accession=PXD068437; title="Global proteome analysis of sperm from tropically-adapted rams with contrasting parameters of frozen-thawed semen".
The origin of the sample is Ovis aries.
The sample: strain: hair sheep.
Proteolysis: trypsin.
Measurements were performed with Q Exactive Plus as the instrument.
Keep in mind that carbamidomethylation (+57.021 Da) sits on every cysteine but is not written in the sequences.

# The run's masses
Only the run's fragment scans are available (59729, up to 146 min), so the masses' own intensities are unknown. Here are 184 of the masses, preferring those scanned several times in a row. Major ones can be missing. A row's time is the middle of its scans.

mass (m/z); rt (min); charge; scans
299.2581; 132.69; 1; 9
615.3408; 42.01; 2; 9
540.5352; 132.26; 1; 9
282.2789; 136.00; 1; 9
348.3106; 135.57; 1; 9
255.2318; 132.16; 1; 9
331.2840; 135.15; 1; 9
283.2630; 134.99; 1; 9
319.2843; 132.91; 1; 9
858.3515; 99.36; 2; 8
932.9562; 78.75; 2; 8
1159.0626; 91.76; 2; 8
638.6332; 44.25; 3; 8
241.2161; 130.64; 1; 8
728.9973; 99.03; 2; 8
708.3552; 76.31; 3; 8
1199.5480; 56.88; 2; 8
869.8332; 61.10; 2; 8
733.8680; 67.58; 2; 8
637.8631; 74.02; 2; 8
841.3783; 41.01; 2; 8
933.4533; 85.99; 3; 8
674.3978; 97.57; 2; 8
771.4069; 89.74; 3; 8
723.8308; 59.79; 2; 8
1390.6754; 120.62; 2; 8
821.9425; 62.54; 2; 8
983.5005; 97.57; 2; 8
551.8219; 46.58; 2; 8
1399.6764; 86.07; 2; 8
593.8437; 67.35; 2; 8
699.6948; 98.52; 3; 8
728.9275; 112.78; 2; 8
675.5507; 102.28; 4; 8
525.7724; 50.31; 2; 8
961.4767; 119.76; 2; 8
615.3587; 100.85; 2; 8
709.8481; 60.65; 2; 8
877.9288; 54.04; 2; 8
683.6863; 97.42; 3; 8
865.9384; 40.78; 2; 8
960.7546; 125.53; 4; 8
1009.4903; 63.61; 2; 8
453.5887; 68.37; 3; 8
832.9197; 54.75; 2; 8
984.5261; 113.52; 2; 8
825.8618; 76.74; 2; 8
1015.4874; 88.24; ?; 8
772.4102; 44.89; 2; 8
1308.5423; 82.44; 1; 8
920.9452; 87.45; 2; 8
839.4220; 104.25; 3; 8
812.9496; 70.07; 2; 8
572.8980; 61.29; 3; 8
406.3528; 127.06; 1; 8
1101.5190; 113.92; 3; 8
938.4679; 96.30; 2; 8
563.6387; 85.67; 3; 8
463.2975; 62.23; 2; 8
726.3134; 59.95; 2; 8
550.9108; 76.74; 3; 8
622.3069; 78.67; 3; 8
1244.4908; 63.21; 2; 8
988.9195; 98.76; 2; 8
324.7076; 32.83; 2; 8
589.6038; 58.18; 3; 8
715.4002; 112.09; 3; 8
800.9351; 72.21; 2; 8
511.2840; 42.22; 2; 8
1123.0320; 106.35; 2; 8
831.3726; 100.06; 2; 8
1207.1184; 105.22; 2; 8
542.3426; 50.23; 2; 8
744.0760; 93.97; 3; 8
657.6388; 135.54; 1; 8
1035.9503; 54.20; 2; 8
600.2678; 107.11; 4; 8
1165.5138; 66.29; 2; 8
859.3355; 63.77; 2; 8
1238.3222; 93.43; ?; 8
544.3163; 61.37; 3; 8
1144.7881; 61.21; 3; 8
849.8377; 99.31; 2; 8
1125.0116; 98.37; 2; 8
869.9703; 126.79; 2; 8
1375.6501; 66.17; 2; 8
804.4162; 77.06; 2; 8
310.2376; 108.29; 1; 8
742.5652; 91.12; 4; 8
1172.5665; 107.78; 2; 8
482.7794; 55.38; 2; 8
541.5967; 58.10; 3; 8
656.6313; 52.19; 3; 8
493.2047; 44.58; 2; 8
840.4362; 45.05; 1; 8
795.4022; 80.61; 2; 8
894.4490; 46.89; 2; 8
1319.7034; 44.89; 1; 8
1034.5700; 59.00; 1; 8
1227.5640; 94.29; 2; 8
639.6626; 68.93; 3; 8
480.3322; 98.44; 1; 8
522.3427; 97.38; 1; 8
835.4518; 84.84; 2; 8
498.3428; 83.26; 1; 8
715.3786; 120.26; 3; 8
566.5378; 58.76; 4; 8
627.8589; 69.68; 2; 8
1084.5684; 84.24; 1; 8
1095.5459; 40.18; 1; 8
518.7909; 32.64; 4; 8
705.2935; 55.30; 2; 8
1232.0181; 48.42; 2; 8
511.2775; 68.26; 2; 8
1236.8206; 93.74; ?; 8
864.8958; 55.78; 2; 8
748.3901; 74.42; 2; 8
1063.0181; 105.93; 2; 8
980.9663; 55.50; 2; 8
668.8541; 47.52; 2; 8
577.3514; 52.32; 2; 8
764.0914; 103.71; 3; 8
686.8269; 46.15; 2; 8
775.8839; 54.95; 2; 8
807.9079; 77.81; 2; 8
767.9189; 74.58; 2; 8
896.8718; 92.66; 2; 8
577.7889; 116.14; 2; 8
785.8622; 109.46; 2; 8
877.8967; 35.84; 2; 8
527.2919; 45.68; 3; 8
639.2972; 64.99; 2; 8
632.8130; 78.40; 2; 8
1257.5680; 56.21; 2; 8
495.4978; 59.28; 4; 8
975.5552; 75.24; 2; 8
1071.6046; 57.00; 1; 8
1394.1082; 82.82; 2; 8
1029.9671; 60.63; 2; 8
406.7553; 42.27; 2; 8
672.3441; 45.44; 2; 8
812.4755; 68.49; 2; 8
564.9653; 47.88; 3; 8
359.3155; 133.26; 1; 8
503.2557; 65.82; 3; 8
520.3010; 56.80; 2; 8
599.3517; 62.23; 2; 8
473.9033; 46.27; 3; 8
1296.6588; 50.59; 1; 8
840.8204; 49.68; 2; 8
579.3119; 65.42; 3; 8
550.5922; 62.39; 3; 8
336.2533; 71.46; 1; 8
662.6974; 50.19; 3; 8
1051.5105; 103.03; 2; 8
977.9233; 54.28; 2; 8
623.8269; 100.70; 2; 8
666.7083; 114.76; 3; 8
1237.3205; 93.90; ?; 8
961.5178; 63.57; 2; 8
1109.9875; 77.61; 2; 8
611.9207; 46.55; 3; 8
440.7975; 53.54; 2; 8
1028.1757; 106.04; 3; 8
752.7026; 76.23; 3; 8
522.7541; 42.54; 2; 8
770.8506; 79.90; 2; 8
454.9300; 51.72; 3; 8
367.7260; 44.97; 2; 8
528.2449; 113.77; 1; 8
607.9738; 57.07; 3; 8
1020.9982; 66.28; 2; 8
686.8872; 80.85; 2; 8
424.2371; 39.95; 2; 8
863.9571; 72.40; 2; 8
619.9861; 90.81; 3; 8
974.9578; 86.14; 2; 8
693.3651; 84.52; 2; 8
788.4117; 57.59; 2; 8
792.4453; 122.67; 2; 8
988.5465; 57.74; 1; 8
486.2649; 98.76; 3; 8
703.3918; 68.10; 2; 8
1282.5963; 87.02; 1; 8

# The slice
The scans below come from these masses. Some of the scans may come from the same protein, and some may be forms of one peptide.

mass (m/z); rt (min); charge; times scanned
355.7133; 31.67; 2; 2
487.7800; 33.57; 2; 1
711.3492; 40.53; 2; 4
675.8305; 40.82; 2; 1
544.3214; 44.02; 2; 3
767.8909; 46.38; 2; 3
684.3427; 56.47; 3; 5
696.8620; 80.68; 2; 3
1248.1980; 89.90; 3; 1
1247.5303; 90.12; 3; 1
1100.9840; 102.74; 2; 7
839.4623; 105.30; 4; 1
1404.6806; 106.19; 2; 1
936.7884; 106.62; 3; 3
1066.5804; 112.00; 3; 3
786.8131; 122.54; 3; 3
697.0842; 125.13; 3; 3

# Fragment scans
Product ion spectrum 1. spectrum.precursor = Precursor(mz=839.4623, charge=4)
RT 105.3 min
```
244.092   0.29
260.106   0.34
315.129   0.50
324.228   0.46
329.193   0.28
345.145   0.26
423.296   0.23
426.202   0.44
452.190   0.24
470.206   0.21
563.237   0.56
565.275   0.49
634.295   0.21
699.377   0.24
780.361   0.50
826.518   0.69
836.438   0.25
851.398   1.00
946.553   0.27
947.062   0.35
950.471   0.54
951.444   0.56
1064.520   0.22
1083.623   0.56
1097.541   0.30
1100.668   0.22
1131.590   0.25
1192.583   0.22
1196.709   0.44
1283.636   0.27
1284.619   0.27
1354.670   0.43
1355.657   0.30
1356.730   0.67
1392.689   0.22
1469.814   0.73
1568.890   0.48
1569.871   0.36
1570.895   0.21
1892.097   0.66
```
Peak assignments: 826.518 = y(7), 1083.623 = y(9), 1196.709 = y(10), 1356.730 = y(11), 1469.814 = y(12), 1568.890 = y(13), 1892.097 = y(16), 946.553 = y(16)++, 452.190 = b(4), 565.275 = b(5), 780.361 = b(7), 851.398 = b(8), 426.202 = b(8)++, 950.471 = b(9), 634.295 = b(6)-H2O, 244.092 = internal-DAG, 315.129 = internal-NAE, 324.228 = internal-PLL, 423.296 = internal-VPLL, 947.062 = y(16)++ M+1
Matches: {"HNAELSQAVVDAGAVPLLVLCIQEPEIALKR isolated at M+1": "highly likely"}
Protein: Sperm-associated antigen 6 (JEQ12_004159, A0A836A3B8)

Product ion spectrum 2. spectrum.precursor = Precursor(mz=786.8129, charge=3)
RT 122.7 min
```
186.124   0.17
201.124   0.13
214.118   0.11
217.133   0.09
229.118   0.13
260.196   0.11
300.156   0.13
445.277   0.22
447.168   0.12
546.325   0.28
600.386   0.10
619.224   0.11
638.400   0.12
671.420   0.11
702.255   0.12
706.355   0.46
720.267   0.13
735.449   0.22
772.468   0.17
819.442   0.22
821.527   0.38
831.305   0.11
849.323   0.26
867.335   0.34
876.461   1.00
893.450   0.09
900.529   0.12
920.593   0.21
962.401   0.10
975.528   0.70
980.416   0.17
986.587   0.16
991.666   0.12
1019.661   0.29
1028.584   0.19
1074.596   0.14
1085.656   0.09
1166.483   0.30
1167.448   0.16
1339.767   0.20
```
Peak assignments: 600.386 = y(6), 671.420 = y(7), 772.468 = y(8), 900.529 = y(9), 1028.584 = y(10), 1339.767 = y(13), 821.527 = b(7), 920.593 = b(8), 1019.661 = b(9), 991.666 = a(9)
Matches: {"LRPLLLDVVPTIQQTAALALGR": "highly likely"}
Protein: Sperm-associated antigen 6 (JEQ12_004159, A0A836A3B8)

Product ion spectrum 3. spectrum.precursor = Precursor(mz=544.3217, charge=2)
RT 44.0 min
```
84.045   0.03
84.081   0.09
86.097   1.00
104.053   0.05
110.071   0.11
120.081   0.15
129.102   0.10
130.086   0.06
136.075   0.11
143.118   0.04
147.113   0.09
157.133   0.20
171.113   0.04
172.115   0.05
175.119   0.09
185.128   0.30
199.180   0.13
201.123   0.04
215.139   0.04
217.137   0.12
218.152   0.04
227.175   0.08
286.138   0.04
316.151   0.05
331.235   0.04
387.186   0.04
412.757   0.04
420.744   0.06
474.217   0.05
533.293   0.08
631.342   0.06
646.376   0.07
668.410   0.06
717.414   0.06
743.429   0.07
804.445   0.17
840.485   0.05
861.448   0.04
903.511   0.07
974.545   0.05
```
Peak assignments: 147.113 = y(1), 218.152 = y(2), 331.235 = y(3), 533.293 = y(5), 646.376 = y(6), 717.414 = y(7), 804.445 = y(8), 903.511 = y(9), 974.545 = y(10), 185.128 = b(2), 129.102 = y(1)-H2O, 130.086 = y(1)-NH3, 201.123 = y(2)-NH3, 157.133 = a(2), 143.118 = internal-AV-CO, 171.113 = internal-AV, 316.151 = internal-LSD, 387.186 = internal-ALSD, 84.081 = K-NH3 immonium, 86.097 = L/I immonium
Matches: {"IAVSALSDIAK": "almost certain"}
Protein: Sperm-associated antigen 6 (JEQ12_004159, A0A836A3B8)

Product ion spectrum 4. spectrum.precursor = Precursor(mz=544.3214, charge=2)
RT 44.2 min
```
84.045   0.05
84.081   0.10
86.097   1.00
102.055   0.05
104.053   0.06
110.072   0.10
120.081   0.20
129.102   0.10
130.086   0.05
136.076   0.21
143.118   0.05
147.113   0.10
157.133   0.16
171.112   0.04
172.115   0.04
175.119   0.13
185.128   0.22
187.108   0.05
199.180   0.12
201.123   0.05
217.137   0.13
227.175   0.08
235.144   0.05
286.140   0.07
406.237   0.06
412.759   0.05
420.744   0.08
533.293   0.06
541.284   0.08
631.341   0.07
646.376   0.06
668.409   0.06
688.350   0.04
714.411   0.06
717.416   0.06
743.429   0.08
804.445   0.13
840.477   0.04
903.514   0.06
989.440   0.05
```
The same precursor as scan 3 and at about the same time. The peaks in common include that scan's b(2), y(1), y(5), y(6), y(7), y(8) and y(9).
Peak assignments: 147.113 = y(1), 533.293 = y(5), 646.376 = y(6), 717.416 = y(7), 804.445 = y(8), 903.514 = y(9), 185.128 = b(2), 129.102 = y(1)-H2O, 130.086 = y(1)-NH3, 201.123 = y(2)-NH3, 157.133 = a(2), 143.118 = internal-AV-CO, 171.112 = internal-AV, 187.108 = internal-VS, 84.081 = K-NH3 immonium, 86.097 = L/I immonium
Matches: {"IAVSALSDIAK": "almost certain"}
Protein: Sperm-associated antigen 6 (JEQ12_004159, A0A836A3B8)

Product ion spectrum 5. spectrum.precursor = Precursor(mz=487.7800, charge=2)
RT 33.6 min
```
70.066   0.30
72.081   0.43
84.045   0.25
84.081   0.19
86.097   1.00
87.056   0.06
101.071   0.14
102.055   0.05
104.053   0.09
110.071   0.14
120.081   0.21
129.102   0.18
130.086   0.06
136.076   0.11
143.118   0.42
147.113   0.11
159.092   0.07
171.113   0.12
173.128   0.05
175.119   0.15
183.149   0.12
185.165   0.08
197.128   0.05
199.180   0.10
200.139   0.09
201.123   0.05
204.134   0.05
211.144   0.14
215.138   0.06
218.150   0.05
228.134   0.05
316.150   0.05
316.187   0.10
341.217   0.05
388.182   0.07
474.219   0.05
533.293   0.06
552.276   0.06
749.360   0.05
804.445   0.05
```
Against scan 4, this peptide measures about 113.08 Da lighter. Recurring here: that scan's y(1), y(5) and y(8).
Peak assignments: 147.113 = y(1), 218.150 = y(2), 533.293 = y(5), 804.445 = y(8), 171.113 = b(2), 129.102 = y(1)-H2O, 130.086 = y(1)-NH3, 200.139 = y(2)-H2O, 201.123 = y(2)-NH3, 143.118 = a(2), 316.150 = internal-LSD, 72.081 = V immonium, 84.081 = K-NH3 immonium, 86.097 = L/I immonium
Matches: {"AVSALSDIAK": "more likely than not"}
Protein: Sperm-associated antigen 6 (JEQ12_004159, A0A836A3B8), if the peptide is right

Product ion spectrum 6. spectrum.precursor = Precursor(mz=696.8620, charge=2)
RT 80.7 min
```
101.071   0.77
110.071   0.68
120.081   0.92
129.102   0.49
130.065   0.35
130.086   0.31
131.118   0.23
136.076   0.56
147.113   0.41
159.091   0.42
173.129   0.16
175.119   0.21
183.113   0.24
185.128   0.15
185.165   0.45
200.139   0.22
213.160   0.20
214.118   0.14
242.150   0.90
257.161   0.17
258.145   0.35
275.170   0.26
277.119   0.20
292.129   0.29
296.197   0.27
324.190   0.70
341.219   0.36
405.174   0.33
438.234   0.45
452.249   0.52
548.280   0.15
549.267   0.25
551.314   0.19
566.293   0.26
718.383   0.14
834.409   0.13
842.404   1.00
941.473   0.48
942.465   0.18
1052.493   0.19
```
Peak assignments: 147.113 = y(1), 275.170 = y(2), 438.234 = y(3), 566.293 = y(4), 842.404 = y(6), 941.473 = y(7), 324.190 = b(3), 452.249 = b(4), 551.314 = b(5), 129.102 = y(1)-H2O, 130.086 = y(1)-NH3, 257.161 = y(2)-H2O, 258.145 = y(2)-NH3, 548.280 = y(4)-H2O, 549.267 = y(4)-NH3, 183.113 = a(2), 296.197 = a(3), 185.165 = internal-VL-CO, 213.160 = internal-VL, 242.150 = internal-LQ, 277.119 = internal-FE, 292.129 = internal-QY, 341.219 = internal-VLQ, 405.174 = internal-FEQ, 101.071 = Q immonium, 120.081 = F immonium, 136.076 = Y immonium
Matches: {"(pyro)-QVLQVFEQYQK": "almost certain"}
Protein: Sperm-associated antigen 6 (JEQ12_004159, A0A836A3B8)

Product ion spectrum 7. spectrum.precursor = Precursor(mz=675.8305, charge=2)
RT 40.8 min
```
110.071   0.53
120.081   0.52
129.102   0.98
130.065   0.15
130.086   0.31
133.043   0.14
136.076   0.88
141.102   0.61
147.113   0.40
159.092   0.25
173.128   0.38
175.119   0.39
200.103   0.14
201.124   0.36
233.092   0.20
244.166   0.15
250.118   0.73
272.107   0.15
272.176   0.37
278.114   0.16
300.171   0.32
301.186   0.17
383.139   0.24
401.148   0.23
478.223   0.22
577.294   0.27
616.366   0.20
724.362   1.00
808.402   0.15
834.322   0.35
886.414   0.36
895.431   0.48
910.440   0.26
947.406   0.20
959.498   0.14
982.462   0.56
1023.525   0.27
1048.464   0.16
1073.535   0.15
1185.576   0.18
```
Peak assignments: 147.113 = y(1), 616.366 = y(6), 959.498 = y(9), 1073.535 = y(10), 278.114 = b(2), 129.102 = y(1)-H2O, 130.086 = y(1)-NH3, 300.171 = y(6)-NH3++, 250.118 = a(2), 136.076 = Y immonium
Matches: {"NYNDDLAEAVVK": "highly likely"}
Protein: Sperm-associated antigen 6 (JEQ12_004159, A0A836A3B8)

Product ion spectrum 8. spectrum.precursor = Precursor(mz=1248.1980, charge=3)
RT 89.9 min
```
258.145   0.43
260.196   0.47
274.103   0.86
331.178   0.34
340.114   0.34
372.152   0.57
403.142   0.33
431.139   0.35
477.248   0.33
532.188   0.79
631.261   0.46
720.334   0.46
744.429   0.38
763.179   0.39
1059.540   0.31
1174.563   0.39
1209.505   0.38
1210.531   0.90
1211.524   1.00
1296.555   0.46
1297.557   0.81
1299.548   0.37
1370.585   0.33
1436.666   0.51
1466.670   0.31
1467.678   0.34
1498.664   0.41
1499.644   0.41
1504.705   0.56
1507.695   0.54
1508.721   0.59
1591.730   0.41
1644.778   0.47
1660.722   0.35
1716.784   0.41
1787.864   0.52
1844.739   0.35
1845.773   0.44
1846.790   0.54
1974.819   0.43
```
Peak assignments: 260.196 = y(2), 744.429 = y(6), 1059.540 = y(8), 1174.563 = y(9), 1436.666 = y(11), 1507.695 = y(12), 1644.778 = y(13), 1296.555 = y(21)++, 1498.664 = y(24)++, 274.103 = b(3), 403.142 = b(4), 532.188 = b(5), 631.261 = b(6), 1660.722 = y(27)-H2O++, 372.152 = internal-NQE, 431.139 = internal-GDEE
Matches: {"TGDEEVNQEFINMNECDAHAFDDEWQNEILK isolated at M+2": "more likely than not"}
Protein: Myeloid leukemia factor 1 (MLF1, A0AC11AKS6), if the peptide is right

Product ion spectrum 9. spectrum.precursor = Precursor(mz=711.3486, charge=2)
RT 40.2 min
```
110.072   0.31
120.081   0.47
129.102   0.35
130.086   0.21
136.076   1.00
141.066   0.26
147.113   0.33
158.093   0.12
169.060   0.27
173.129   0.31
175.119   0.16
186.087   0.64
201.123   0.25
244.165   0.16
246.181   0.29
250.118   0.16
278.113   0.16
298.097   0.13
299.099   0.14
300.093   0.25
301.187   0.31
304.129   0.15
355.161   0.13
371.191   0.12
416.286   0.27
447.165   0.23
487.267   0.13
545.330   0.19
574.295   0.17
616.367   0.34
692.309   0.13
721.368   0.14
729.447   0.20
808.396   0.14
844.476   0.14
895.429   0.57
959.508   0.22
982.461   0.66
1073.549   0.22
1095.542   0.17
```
Compared with scan 7, the neutral mass is about 71.04 Da heavier. Shared peaks include that scan's y(1), y(6), y(9) and y(10).
Peak assignments: 147.113 = y(1), 246.181 = y(2), 416.286 = y(4), 545.330 = y(5), 616.367 = y(6), 729.447 = y(7), 844.476 = y(8), 959.508 = y(9), 1073.549 = y(10), 186.087 = b(2), 129.102 = y(1)-H2O, 130.086 = y(1)-NH3, 169.060 = b(2)-NH3, 158.093 = a(2), 250.118 = internal-NY-CO, 278.113 = internal-NY, 371.191 = internal-AEAV, 136.076 = Y immonium
Matches: {"ANYNDDLAEAVVK": "almost certain"}
Protein: Sperm-associated antigen 6 (JEQ12_004159, A0A836A3B8)

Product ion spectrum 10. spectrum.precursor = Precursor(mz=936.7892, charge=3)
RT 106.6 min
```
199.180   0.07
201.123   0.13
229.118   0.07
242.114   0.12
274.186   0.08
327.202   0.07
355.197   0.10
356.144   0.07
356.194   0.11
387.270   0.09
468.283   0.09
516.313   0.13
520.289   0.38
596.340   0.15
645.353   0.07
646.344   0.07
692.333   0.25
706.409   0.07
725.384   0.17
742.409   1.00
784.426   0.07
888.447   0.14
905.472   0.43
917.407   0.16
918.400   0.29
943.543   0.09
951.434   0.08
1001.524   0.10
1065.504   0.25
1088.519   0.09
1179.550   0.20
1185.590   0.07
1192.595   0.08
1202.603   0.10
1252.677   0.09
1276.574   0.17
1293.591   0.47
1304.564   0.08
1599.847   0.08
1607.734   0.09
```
Peak assignments: 274.186 = y(2), 387.270 = y(3), 516.313 = y(4), 645.353 = y(5), 742.409 = y(6), 905.472 = y(7), 1065.504 = y(8), 1179.550 = y(9), 1293.591 = y(10), 1607.734 = y(13), 1088.519 = b(10), 725.384 = y(6)-NH3, 888.447 = y(7)-NH3, 1276.574 = y(10)-NH3, 201.123 = internal-SL, 242.114 = internal-PGS, 355.197 = internal-PGSL, 356.144 = internal-PEE, 468.283 = internal-PGSLL, 596.340 = internal-PGSLLQ
Matches: {"AEPGSLLQEYINSINNCYPEEIVR": "highly likely"}
Protein: Sperm-associated antigen 6 (JEQ12_004159, A0A836A3B8)

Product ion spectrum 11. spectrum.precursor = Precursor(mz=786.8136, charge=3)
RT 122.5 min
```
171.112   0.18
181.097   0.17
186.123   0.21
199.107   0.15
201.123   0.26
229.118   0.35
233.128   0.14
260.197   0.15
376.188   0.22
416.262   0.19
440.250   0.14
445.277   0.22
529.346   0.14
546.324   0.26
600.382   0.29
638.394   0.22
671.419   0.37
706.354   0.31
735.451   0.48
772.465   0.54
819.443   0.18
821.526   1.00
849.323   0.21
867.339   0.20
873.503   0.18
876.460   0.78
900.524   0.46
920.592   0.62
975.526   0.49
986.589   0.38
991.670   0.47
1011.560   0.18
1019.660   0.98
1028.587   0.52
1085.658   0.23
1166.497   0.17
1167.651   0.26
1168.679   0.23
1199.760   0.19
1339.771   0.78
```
Same precursor as scan 2 and at about the same time. Recurring here: that scan's b(8), b(9), y(6), y(7), y(8), y(9), y(10) and y(13).
Peak assignments: 416.262 = y(4), 529.346 = y(5), 600.382 = y(6), 671.419 = y(7), 772.465 = y(8), 900.524 = y(9), 1028.587 = y(10), 1339.771 = y(13), 821.526 = b(7), 920.592 = b(8), 1019.660 = b(9), 1011.560 = y(10)-NH3, 1199.760 = b(11)-H2O, 991.670 = a(9), 171.112 = internal-LG, 181.097 = internal-PT-H2O, 199.107 = internal-PT, 201.123 = internal-LD-CO, 229.118 = internal-LD, 440.250 = internal-PTIQ
Matches: {"LRPLLLDVVPTIQQTAALALGR": "highly likely"}
Protein: Sperm-associated antigen 6 (JEQ12_004159, A0A836A3B8)

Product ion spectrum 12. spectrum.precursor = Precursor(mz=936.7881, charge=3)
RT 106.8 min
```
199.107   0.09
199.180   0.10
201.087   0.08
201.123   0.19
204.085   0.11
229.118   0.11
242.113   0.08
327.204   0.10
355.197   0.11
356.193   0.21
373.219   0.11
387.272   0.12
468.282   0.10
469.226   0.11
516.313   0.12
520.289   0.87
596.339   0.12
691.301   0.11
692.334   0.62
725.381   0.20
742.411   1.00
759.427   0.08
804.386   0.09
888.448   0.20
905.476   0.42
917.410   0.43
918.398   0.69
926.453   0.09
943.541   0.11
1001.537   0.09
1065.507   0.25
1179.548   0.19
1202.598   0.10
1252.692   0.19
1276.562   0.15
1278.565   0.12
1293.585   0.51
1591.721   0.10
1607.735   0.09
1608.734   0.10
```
Same precursor as scan 10 and at about the same time. Shared peaks include that scan's y(3), y(4), y(6), y(7), y(8), y(9), y(10) and y(13).
Peak assignments: 387.272 = y(3), 516.313 = y(4), 742.411 = y(6), 905.476 = y(7), 1065.507 = y(8), 1179.548 = y(9), 1293.585 = y(10), 1607.735 = y(13), 804.386 = y(13)++, 201.087 = b(2), 725.381 = y(6)-NH3, 888.448 = y(7)-NH3, 1276.562 = y(10)-NH3, 242.113 = internal-PGS, 355.197 = internal-PGSL, 468.282 = internal-PGSLL, 469.226 = internal-PEEI, 596.339 = internal-PGSLLQ, 1608.734 = y(13) M+1
Matches: {"AEPGSLLQEYINSINNCYPEEIVR": "highly likely"}
Protein: Sperm-associated antigen 6 (JEQ12_004159, A0A836A3B8)

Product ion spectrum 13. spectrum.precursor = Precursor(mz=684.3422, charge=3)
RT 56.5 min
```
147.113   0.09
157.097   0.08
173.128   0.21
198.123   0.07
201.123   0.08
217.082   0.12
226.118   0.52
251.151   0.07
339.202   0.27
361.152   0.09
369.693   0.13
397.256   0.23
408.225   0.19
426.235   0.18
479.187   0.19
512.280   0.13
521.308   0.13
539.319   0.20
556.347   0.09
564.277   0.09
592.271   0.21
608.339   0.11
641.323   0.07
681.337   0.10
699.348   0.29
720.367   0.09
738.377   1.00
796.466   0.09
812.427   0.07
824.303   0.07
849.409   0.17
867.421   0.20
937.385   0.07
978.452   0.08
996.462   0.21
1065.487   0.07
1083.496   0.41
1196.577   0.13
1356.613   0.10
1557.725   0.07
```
Peak assignments: 147.113 = y(1), 397.256 = y(3), 512.280 = y(4), 641.323 = y(5), 738.377 = y(6), 369.693 = y(6)++, 867.421 = y(7), 996.462 = y(8), 1083.496 = y(9), 1196.577 = y(10), 1356.613 = y(11), 157.097 = b(2), 720.367 = y(6)-H2O, 849.409 = y(7)-H2O, 978.452 = y(8)-H2O, 1065.487 = y(9)-H2O, 173.128 = internal-LS-CO, 198.123 = internal-PQ-CO, 201.123 = internal-LS, 217.082 = internal-SE, 226.118 = internal-PQ, 251.151 = internal-HI, 339.202 = internal-PQL, 361.152 = internal-SLC, 426.235 = internal-PQLS, 479.187 = internal-PEDH, 539.319 = internal-PQLSL, 592.271 = internal-PEDHI, 699.348 = internal-PQLSLC
Matches: {"GVPQLSLCLSEEPEDHIK": "almost certain"}
Protein: Sperm-associated antigen 6 (JEQ12_004159, A0A836A3B8)

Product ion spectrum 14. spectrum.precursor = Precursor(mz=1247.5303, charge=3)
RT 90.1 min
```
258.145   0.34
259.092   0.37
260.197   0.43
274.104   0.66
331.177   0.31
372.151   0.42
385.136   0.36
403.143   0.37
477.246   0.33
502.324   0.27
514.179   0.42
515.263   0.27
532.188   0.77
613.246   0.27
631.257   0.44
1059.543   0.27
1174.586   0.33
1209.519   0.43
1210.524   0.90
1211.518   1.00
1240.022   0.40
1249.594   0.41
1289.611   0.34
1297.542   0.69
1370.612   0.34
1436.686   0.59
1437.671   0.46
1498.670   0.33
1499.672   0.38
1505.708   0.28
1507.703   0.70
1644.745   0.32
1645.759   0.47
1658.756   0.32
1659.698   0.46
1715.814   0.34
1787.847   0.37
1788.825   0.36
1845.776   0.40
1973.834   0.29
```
Peak assignments: 260.197 = y(2), 502.324 = y(4), 1059.543 = y(8), 1174.586 = y(9), 1289.611 = y(10), 1436.686 = y(11), 1507.703 = y(12), 1644.745 = y(13), 1715.814 = y(14), 1240.022 = y(20)++, 1498.670 = y(24)++, 274.104 = b(3), 403.143 = b(4), 532.188 = b(5), 631.257 = b(6), 1973.834 = y(16)-NH3, 385.136 = b(4)-H2O, 514.179 = b(5)-H2O, 613.246 = b(6)-H2O, 259.092 = internal-EE, 372.151 = internal-NQE, 1645.759 = y(13) M+1
Matches: {"TGDEEVNQEFINMNECDAHAFDDEWQNEILK": "almost certain"}
Protein: Myeloid leukemia factor 1 (MLF1, A0AC11AKS6)

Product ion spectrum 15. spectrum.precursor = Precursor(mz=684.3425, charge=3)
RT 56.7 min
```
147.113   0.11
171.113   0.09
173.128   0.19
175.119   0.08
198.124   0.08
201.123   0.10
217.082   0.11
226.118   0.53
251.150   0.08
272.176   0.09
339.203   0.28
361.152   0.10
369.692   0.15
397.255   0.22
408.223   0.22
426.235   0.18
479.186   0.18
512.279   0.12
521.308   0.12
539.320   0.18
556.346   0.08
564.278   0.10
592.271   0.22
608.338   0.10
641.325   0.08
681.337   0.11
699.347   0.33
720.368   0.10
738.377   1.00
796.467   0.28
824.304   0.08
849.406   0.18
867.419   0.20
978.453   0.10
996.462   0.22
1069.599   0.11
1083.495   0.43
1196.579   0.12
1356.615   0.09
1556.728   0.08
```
The same precursor as scan 13 and at about the same time. Recurring here: scan 13's y(5), y(6), y(6)++, y(7), y(8), y(9), y(10) and y(11).
Peak assignments: 147.113 = y(1), 397.255 = y(3), 512.279 = y(4), 641.325 = y(5), 738.377 = y(6), 369.692 = y(6)++, 867.419 = y(7), 996.462 = y(8), 1083.495 = y(9), 1196.579 = y(10), 1356.615 = y(11), 1556.728 = y(13), 720.368 = y(6)-H2O, 849.406 = y(7)-H2O, 978.453 = y(8)-H2O, 173.128 = internal-LS-CO, 198.124 = internal-PQ-CO, 201.123 = internal-LS, 217.082 = internal-SE, 226.118 = internal-PQ, 251.150 = internal-HI, 339.203 = internal-PQL, 361.152 = internal-SLC, 426.235 = internal-PQLS, 479.186 = internal-PEDH, 539.320 = internal-PQLSL, 592.271 = internal-PEDHI, 699.347 = internal-PQLSLC
Matches: {"GVPQLSLCLSEEPEDHIK": "almost certain"}
Protein: Sperm-associated antigen 6 (JEQ12_004159, A0A836A3B8)

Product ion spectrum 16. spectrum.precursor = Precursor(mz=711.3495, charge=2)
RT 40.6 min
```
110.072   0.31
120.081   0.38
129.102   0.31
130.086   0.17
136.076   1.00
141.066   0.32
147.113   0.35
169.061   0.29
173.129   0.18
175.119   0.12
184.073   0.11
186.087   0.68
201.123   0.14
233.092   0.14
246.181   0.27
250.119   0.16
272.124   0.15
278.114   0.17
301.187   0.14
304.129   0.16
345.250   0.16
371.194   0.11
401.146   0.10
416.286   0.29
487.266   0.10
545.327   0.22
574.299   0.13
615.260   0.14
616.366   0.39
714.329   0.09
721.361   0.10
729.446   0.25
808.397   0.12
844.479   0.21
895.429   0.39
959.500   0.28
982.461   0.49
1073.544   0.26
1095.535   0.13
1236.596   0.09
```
The same precursor as scan 9 and at about the same time. Shared peaks include that scan's y(2), y(4), y(5), y(6), y(7), y(8), y(9) and y(10).
Peak assignments: 147.113 = y(1), 246.181 = y(2), 345.250 = y(3), 416.286 = y(4), 545.327 = y(5), 616.366 = y(6), 729.446 = y(7), 844.479 = y(8), 959.500 = y(9), 1073.544 = y(10), 1236.596 = y(11), 186.087 = b(2), 129.102 = y(1)-H2O, 130.086 = y(1)-NH3, 169.061 = b(2)-NH3, 250.119 = internal-NY-CO, 272.124 = internal-AEA, 278.114 = internal-NY, 371.194 = internal-AEAV, 136.076 = Y immonium
Matches: {"ANYNDDLAEAVVK": "almost certain"}
Protein: Sperm-associated antigen 6 (JEQ12_004159, A0A836A3B8)

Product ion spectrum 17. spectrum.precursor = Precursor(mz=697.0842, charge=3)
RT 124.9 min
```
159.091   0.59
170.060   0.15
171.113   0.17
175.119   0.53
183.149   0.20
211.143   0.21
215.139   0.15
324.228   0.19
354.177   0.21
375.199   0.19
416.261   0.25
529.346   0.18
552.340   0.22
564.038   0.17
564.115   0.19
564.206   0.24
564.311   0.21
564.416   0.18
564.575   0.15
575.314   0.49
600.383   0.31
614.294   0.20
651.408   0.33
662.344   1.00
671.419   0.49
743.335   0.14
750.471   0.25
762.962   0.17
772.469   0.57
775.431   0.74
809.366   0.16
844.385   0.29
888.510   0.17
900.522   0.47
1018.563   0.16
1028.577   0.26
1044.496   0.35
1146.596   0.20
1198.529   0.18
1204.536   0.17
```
Compared with scan 2, the neutral mass is about 269.19 Da lighter. Recurring here: that scan's y(6), y(7), y(8), y(9) and y(10). Moved by the same mass: that scan's b(7) to 552.340 (b(5) here), b(8) to 651.408 (b(6) here), b(9) to 750.471 (b(7) here).
Peak assignments: 175.119 = y(1), 416.261 = y(4), 529.346 = y(5), 600.383 = y(6), 671.419 = y(7), 772.469 = y(8), 900.522 = y(9), 1028.577 = y(10), 211.143 = b(2), 324.228 = b(3), 552.340 = b(5), 651.408 = b(6), 750.471 = b(7), 183.149 = a(2)
Matches: {"PLLLDVVPTIQQTAALALGR": "almost certain"}
Protein: Sperm-associated antigen 6 (JEQ12_004159, A0A836A3B8)

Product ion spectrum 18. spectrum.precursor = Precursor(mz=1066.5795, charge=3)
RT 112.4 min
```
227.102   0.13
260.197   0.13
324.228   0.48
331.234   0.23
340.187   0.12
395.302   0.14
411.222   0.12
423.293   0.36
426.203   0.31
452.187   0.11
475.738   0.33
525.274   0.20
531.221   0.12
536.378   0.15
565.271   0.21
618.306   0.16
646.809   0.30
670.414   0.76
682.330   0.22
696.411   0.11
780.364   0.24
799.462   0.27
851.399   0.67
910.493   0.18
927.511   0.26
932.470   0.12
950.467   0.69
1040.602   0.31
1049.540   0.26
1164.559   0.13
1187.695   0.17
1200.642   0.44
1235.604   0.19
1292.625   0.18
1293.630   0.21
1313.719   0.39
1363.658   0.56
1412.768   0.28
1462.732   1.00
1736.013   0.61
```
Peak assignments: 260.197 = y(2), 331.234 = y(3), 670.414 = y(6), 799.462 = y(7), 927.511 = y(8), 1040.602 = y(9), 1200.642 = y(10), 1313.719 = y(11), 1412.768 = y(12), 1736.013 = y(15), 452.187 = b(4), 565.271 = b(5), 780.364 = b(7), 851.399 = b(8), 426.203 = b(8)++, 950.467 = b(9), 475.738 = b(9)++, 1049.540 = b(10), 525.274 = b(10)++, 1164.559 = b(11), 1235.604 = b(12), 618.306 = b(12)++, 1292.625 = b(13), 646.809 = b(13)++, 1363.658 = b(14), 682.330 = b(14)++, 1462.732 = b(15), 910.493 = y(8)-NH3, 932.470 = b(9)-H2O, 227.102 = internal-EP, 324.228 = internal-PLL, 340.187 = internal-PEI, 411.222 = internal-PEIA, 531.221 = internal-CIQE, 536.378 = internal-PLLVL, 696.411 = internal-PLLVLC, 1293.630 = b(13) M+1
Matches: {"HNAELSQAVVDAGAVPLLVLCIQEPEIALK": "almost certain"}
Protein: Sperm-associated antigen 6 (JEQ12_004159, A0A836A3B8)

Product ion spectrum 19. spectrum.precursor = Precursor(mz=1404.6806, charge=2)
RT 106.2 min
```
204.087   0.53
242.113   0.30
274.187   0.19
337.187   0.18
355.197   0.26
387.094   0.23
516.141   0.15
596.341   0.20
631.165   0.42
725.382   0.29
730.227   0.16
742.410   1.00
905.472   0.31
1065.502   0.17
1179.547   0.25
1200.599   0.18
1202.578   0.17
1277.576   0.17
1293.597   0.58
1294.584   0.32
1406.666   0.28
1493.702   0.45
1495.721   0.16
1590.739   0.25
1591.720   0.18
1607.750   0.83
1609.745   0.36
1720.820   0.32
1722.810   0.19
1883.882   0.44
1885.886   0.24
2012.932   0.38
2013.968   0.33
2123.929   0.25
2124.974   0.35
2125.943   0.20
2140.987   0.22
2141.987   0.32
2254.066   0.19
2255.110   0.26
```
The same neutral mass as scan 10, in a different charge state and at about the same time. The peaks in common include that scan's y(2), y(6), y(7), y(8), y(9), y(10) and y(13).
Peak assignments: 274.187 = y(2), 742.410 = y(6), 905.472 = y(7), 1065.502 = y(8), 1179.547 = y(9), 1293.597 = y(10), 1406.666 = y(11), 1493.702 = y(12), 1607.750 = y(13), 1720.820 = y(14), 1883.882 = y(15), 2012.932 = y(16), 2140.987 = y(17), 2254.066 = y(18), 725.382 = y(6)-NH3, 1590.739 = y(13)-NH3, 2123.929 = y(17)-NH3, 1885.886 = b(17)-H2O, 242.113 = internal-PGS, 355.197 = internal-PGSL, 596.341 = internal-PGSLLQ, 2141.987 = y(17) M+1
Matches: {"AEPGSLLQEYINSINNCYPEEIVR": "almost certain"}
Protein: Sperm-associated antigen 6 (JEQ12_004159, A0A836A3B8)

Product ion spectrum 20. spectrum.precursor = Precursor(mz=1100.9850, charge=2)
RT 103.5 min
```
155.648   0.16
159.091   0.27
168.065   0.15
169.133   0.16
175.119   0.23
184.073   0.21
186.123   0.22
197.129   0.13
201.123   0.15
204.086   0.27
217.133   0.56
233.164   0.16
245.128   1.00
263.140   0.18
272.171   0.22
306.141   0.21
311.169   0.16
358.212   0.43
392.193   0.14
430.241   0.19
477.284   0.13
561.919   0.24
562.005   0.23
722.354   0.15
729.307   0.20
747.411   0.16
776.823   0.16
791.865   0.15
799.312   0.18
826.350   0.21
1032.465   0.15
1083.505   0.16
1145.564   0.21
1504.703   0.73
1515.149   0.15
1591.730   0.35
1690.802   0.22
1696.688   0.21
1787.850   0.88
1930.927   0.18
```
Peak assignments: nothing assigned
Matches: not identified

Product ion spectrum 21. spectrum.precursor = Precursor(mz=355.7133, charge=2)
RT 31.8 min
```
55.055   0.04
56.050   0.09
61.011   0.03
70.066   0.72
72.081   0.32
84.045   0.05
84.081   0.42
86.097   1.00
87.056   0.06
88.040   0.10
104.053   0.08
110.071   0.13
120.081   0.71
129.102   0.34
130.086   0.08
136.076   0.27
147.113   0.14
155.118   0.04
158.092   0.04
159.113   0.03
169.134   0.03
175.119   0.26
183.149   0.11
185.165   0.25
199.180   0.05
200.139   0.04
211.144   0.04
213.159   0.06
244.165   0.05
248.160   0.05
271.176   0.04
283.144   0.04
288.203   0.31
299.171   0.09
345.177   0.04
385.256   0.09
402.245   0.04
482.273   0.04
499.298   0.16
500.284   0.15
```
Peak assignments: nothing assigned
Matches: none found

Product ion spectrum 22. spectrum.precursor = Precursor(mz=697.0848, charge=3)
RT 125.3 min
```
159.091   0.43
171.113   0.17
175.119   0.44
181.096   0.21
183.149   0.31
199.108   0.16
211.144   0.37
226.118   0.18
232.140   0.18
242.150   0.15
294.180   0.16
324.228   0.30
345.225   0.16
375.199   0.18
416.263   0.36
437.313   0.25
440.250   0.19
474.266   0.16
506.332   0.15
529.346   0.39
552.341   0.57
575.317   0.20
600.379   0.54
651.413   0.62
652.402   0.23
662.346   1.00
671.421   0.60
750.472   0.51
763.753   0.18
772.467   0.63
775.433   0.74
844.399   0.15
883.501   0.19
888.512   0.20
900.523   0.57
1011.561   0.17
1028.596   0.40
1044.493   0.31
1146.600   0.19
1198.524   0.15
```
Same precursor as scan 17 and at about the same time. The peaks in common include scan 17's y(1), y(4), y(5), y(6), y(7), y(8), y(9) and y(10).
Peak assignments: 175.119 = y(1), 232.140 = y(2), 345.225 = y(3), 416.263 = y(4), 529.346 = y(5), 600.379 = y(6), 671.421 = y(7), 772.467 = y(8), 900.523 = y(9), 1028.596 = y(10), 883.501 = y(17)++, 211.144 = b(2), 324.228 = b(3), 437.313 = b(4), 552.341 = b(5), 651.413 = b(6), 750.472 = b(7), 1011.561 = y(10)-NH3, 183.149 = a(2), 171.113 = internal-LG, 181.096 = internal-PT-H2O, 199.108 = internal-PT, 242.150 = internal-IQ, 440.250 = internal-PTIQ
Matches: {"PLLLDVVPTIQQTAALALGR": "almost certain"}
Protein: Sperm-associated antigen 6 (JEQ12_004159, A0A836A3B8)

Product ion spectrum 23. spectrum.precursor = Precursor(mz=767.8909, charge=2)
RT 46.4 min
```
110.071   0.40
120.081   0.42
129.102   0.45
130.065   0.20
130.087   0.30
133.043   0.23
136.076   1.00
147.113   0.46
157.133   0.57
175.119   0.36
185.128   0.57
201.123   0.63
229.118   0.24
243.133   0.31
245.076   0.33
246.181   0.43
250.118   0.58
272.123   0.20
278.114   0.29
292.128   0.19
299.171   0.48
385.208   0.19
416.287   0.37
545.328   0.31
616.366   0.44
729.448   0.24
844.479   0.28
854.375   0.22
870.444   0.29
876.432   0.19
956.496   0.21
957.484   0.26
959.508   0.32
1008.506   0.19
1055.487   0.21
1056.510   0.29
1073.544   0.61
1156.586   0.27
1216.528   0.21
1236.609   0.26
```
Against scan 16, this peptide measures about 113.08 Da heavier. Recurring here: scan 16's y(4), y(5), y(6), y(7), y(8), y(9), y(10) and y(11). Moved by the same mass: scan 16's b(2) to 299.171 (b(3) here).
Peak assignments: 147.113 = y(1), 246.181 = y(2), 416.287 = y(4), 545.328 = y(5), 616.366 = y(6), 729.448 = y(7), 844.479 = y(8), 959.508 = y(9), 1073.544 = y(10), 1236.609 = y(11), 185.128 = b(2), 299.171 = b(3), 129.102 = y(1)-H2O, 130.087 = y(1)-NH3, 157.133 = a(2), 201.123 = internal-DL-CO, 229.118 = internal-DL, 250.118 = internal-NY-CO, 272.123 = internal-AEA, 278.114 = internal-NY, 385.208 = internal-LAEA, 136.076 = Y immonium
Matches: {"LANYNDDLAEAVVK": "almost certain"}
Protein: Sperm-associated antigen 6 (JEQ12_004159, A0A836A3B8)

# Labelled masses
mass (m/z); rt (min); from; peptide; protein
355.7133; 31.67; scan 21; no label; -
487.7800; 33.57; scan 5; AVSALSDIAK (uncertain); Sperm-associated antigen 6 (A0A836A3B8), if the peptide is right
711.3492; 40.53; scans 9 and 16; ANYNDDLAEAVVK; Sperm-associated antigen 6 (A0A836A3B8)
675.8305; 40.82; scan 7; NYNDDLAEAVVK; Sperm-associated antigen 6 (A0A836A3B8)
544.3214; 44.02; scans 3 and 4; IAVSALSDIAK; Sperm-associated antigen 6 (A0A836A3B8)
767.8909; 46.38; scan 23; LANYNDDLAEAVVK; Sperm-associated antigen 6 (A0A836A3B8)
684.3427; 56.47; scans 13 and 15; GVPQLSLCLSEEPEDHIK; Sperm-associated antigen 6 (A0A836A3B8)
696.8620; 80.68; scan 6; (pyro)-QVLQVFEQYQK; Sperm-associated antigen 6 (A0A836A3B8)
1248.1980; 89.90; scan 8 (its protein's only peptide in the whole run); TGDEEVNQEFINMNECDAHAFDDEWQNEILK isolated at M+2 (uncertain); MLF1, if the peptide is right (rests on one peptide)
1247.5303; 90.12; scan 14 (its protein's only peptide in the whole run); TGDEEVNQEFINMNECDAHAFDDEWQNEILK; MLF1 (rests on one peptide)
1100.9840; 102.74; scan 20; no label; -
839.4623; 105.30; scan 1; HNAELSQAVVDAGAVPLLVLCIQEPEIALKR isolated at M+1; Sperm-associated antigen 6 (A0A836A3B8)
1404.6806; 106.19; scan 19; AEPGSLLQEYINSINNCYPEEIVR; Sperm-associated antigen 6 (A0A836A3B8)
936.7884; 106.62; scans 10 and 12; AEPGSLLQEYINSINNCYPEEIVR; Sperm-associated antigen 6 (A0A836A3B8)
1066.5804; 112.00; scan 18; HNAELSQAVVDAGAVPLLVLCIQEPEIALK; Sperm-associated antigen 6 (A0A836A3B8)
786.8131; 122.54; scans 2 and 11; LRPLLLDVVPTIQQTAALALGR; Sperm-associated antigen 6 (A0A836A3B8)
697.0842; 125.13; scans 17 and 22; PLLLDVVPTIQQTAALALGR; Sperm-associated antigen 6 (A0A836A3B8)

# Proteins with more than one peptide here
- Scans 1, 2, 3, 4, 6, 7, 9, 10, 11, 12, 13, 15, 16, 17, 18, 19, 22 and 23: 11 peptides of Sperm-associated antigen 6 (JEQ12_004159, A0A836A3B8). These scans cover residues 5-15, 46-81, 155-196, 336-353 and 464-487 of its 567 residues. Scan 5 may belong here too.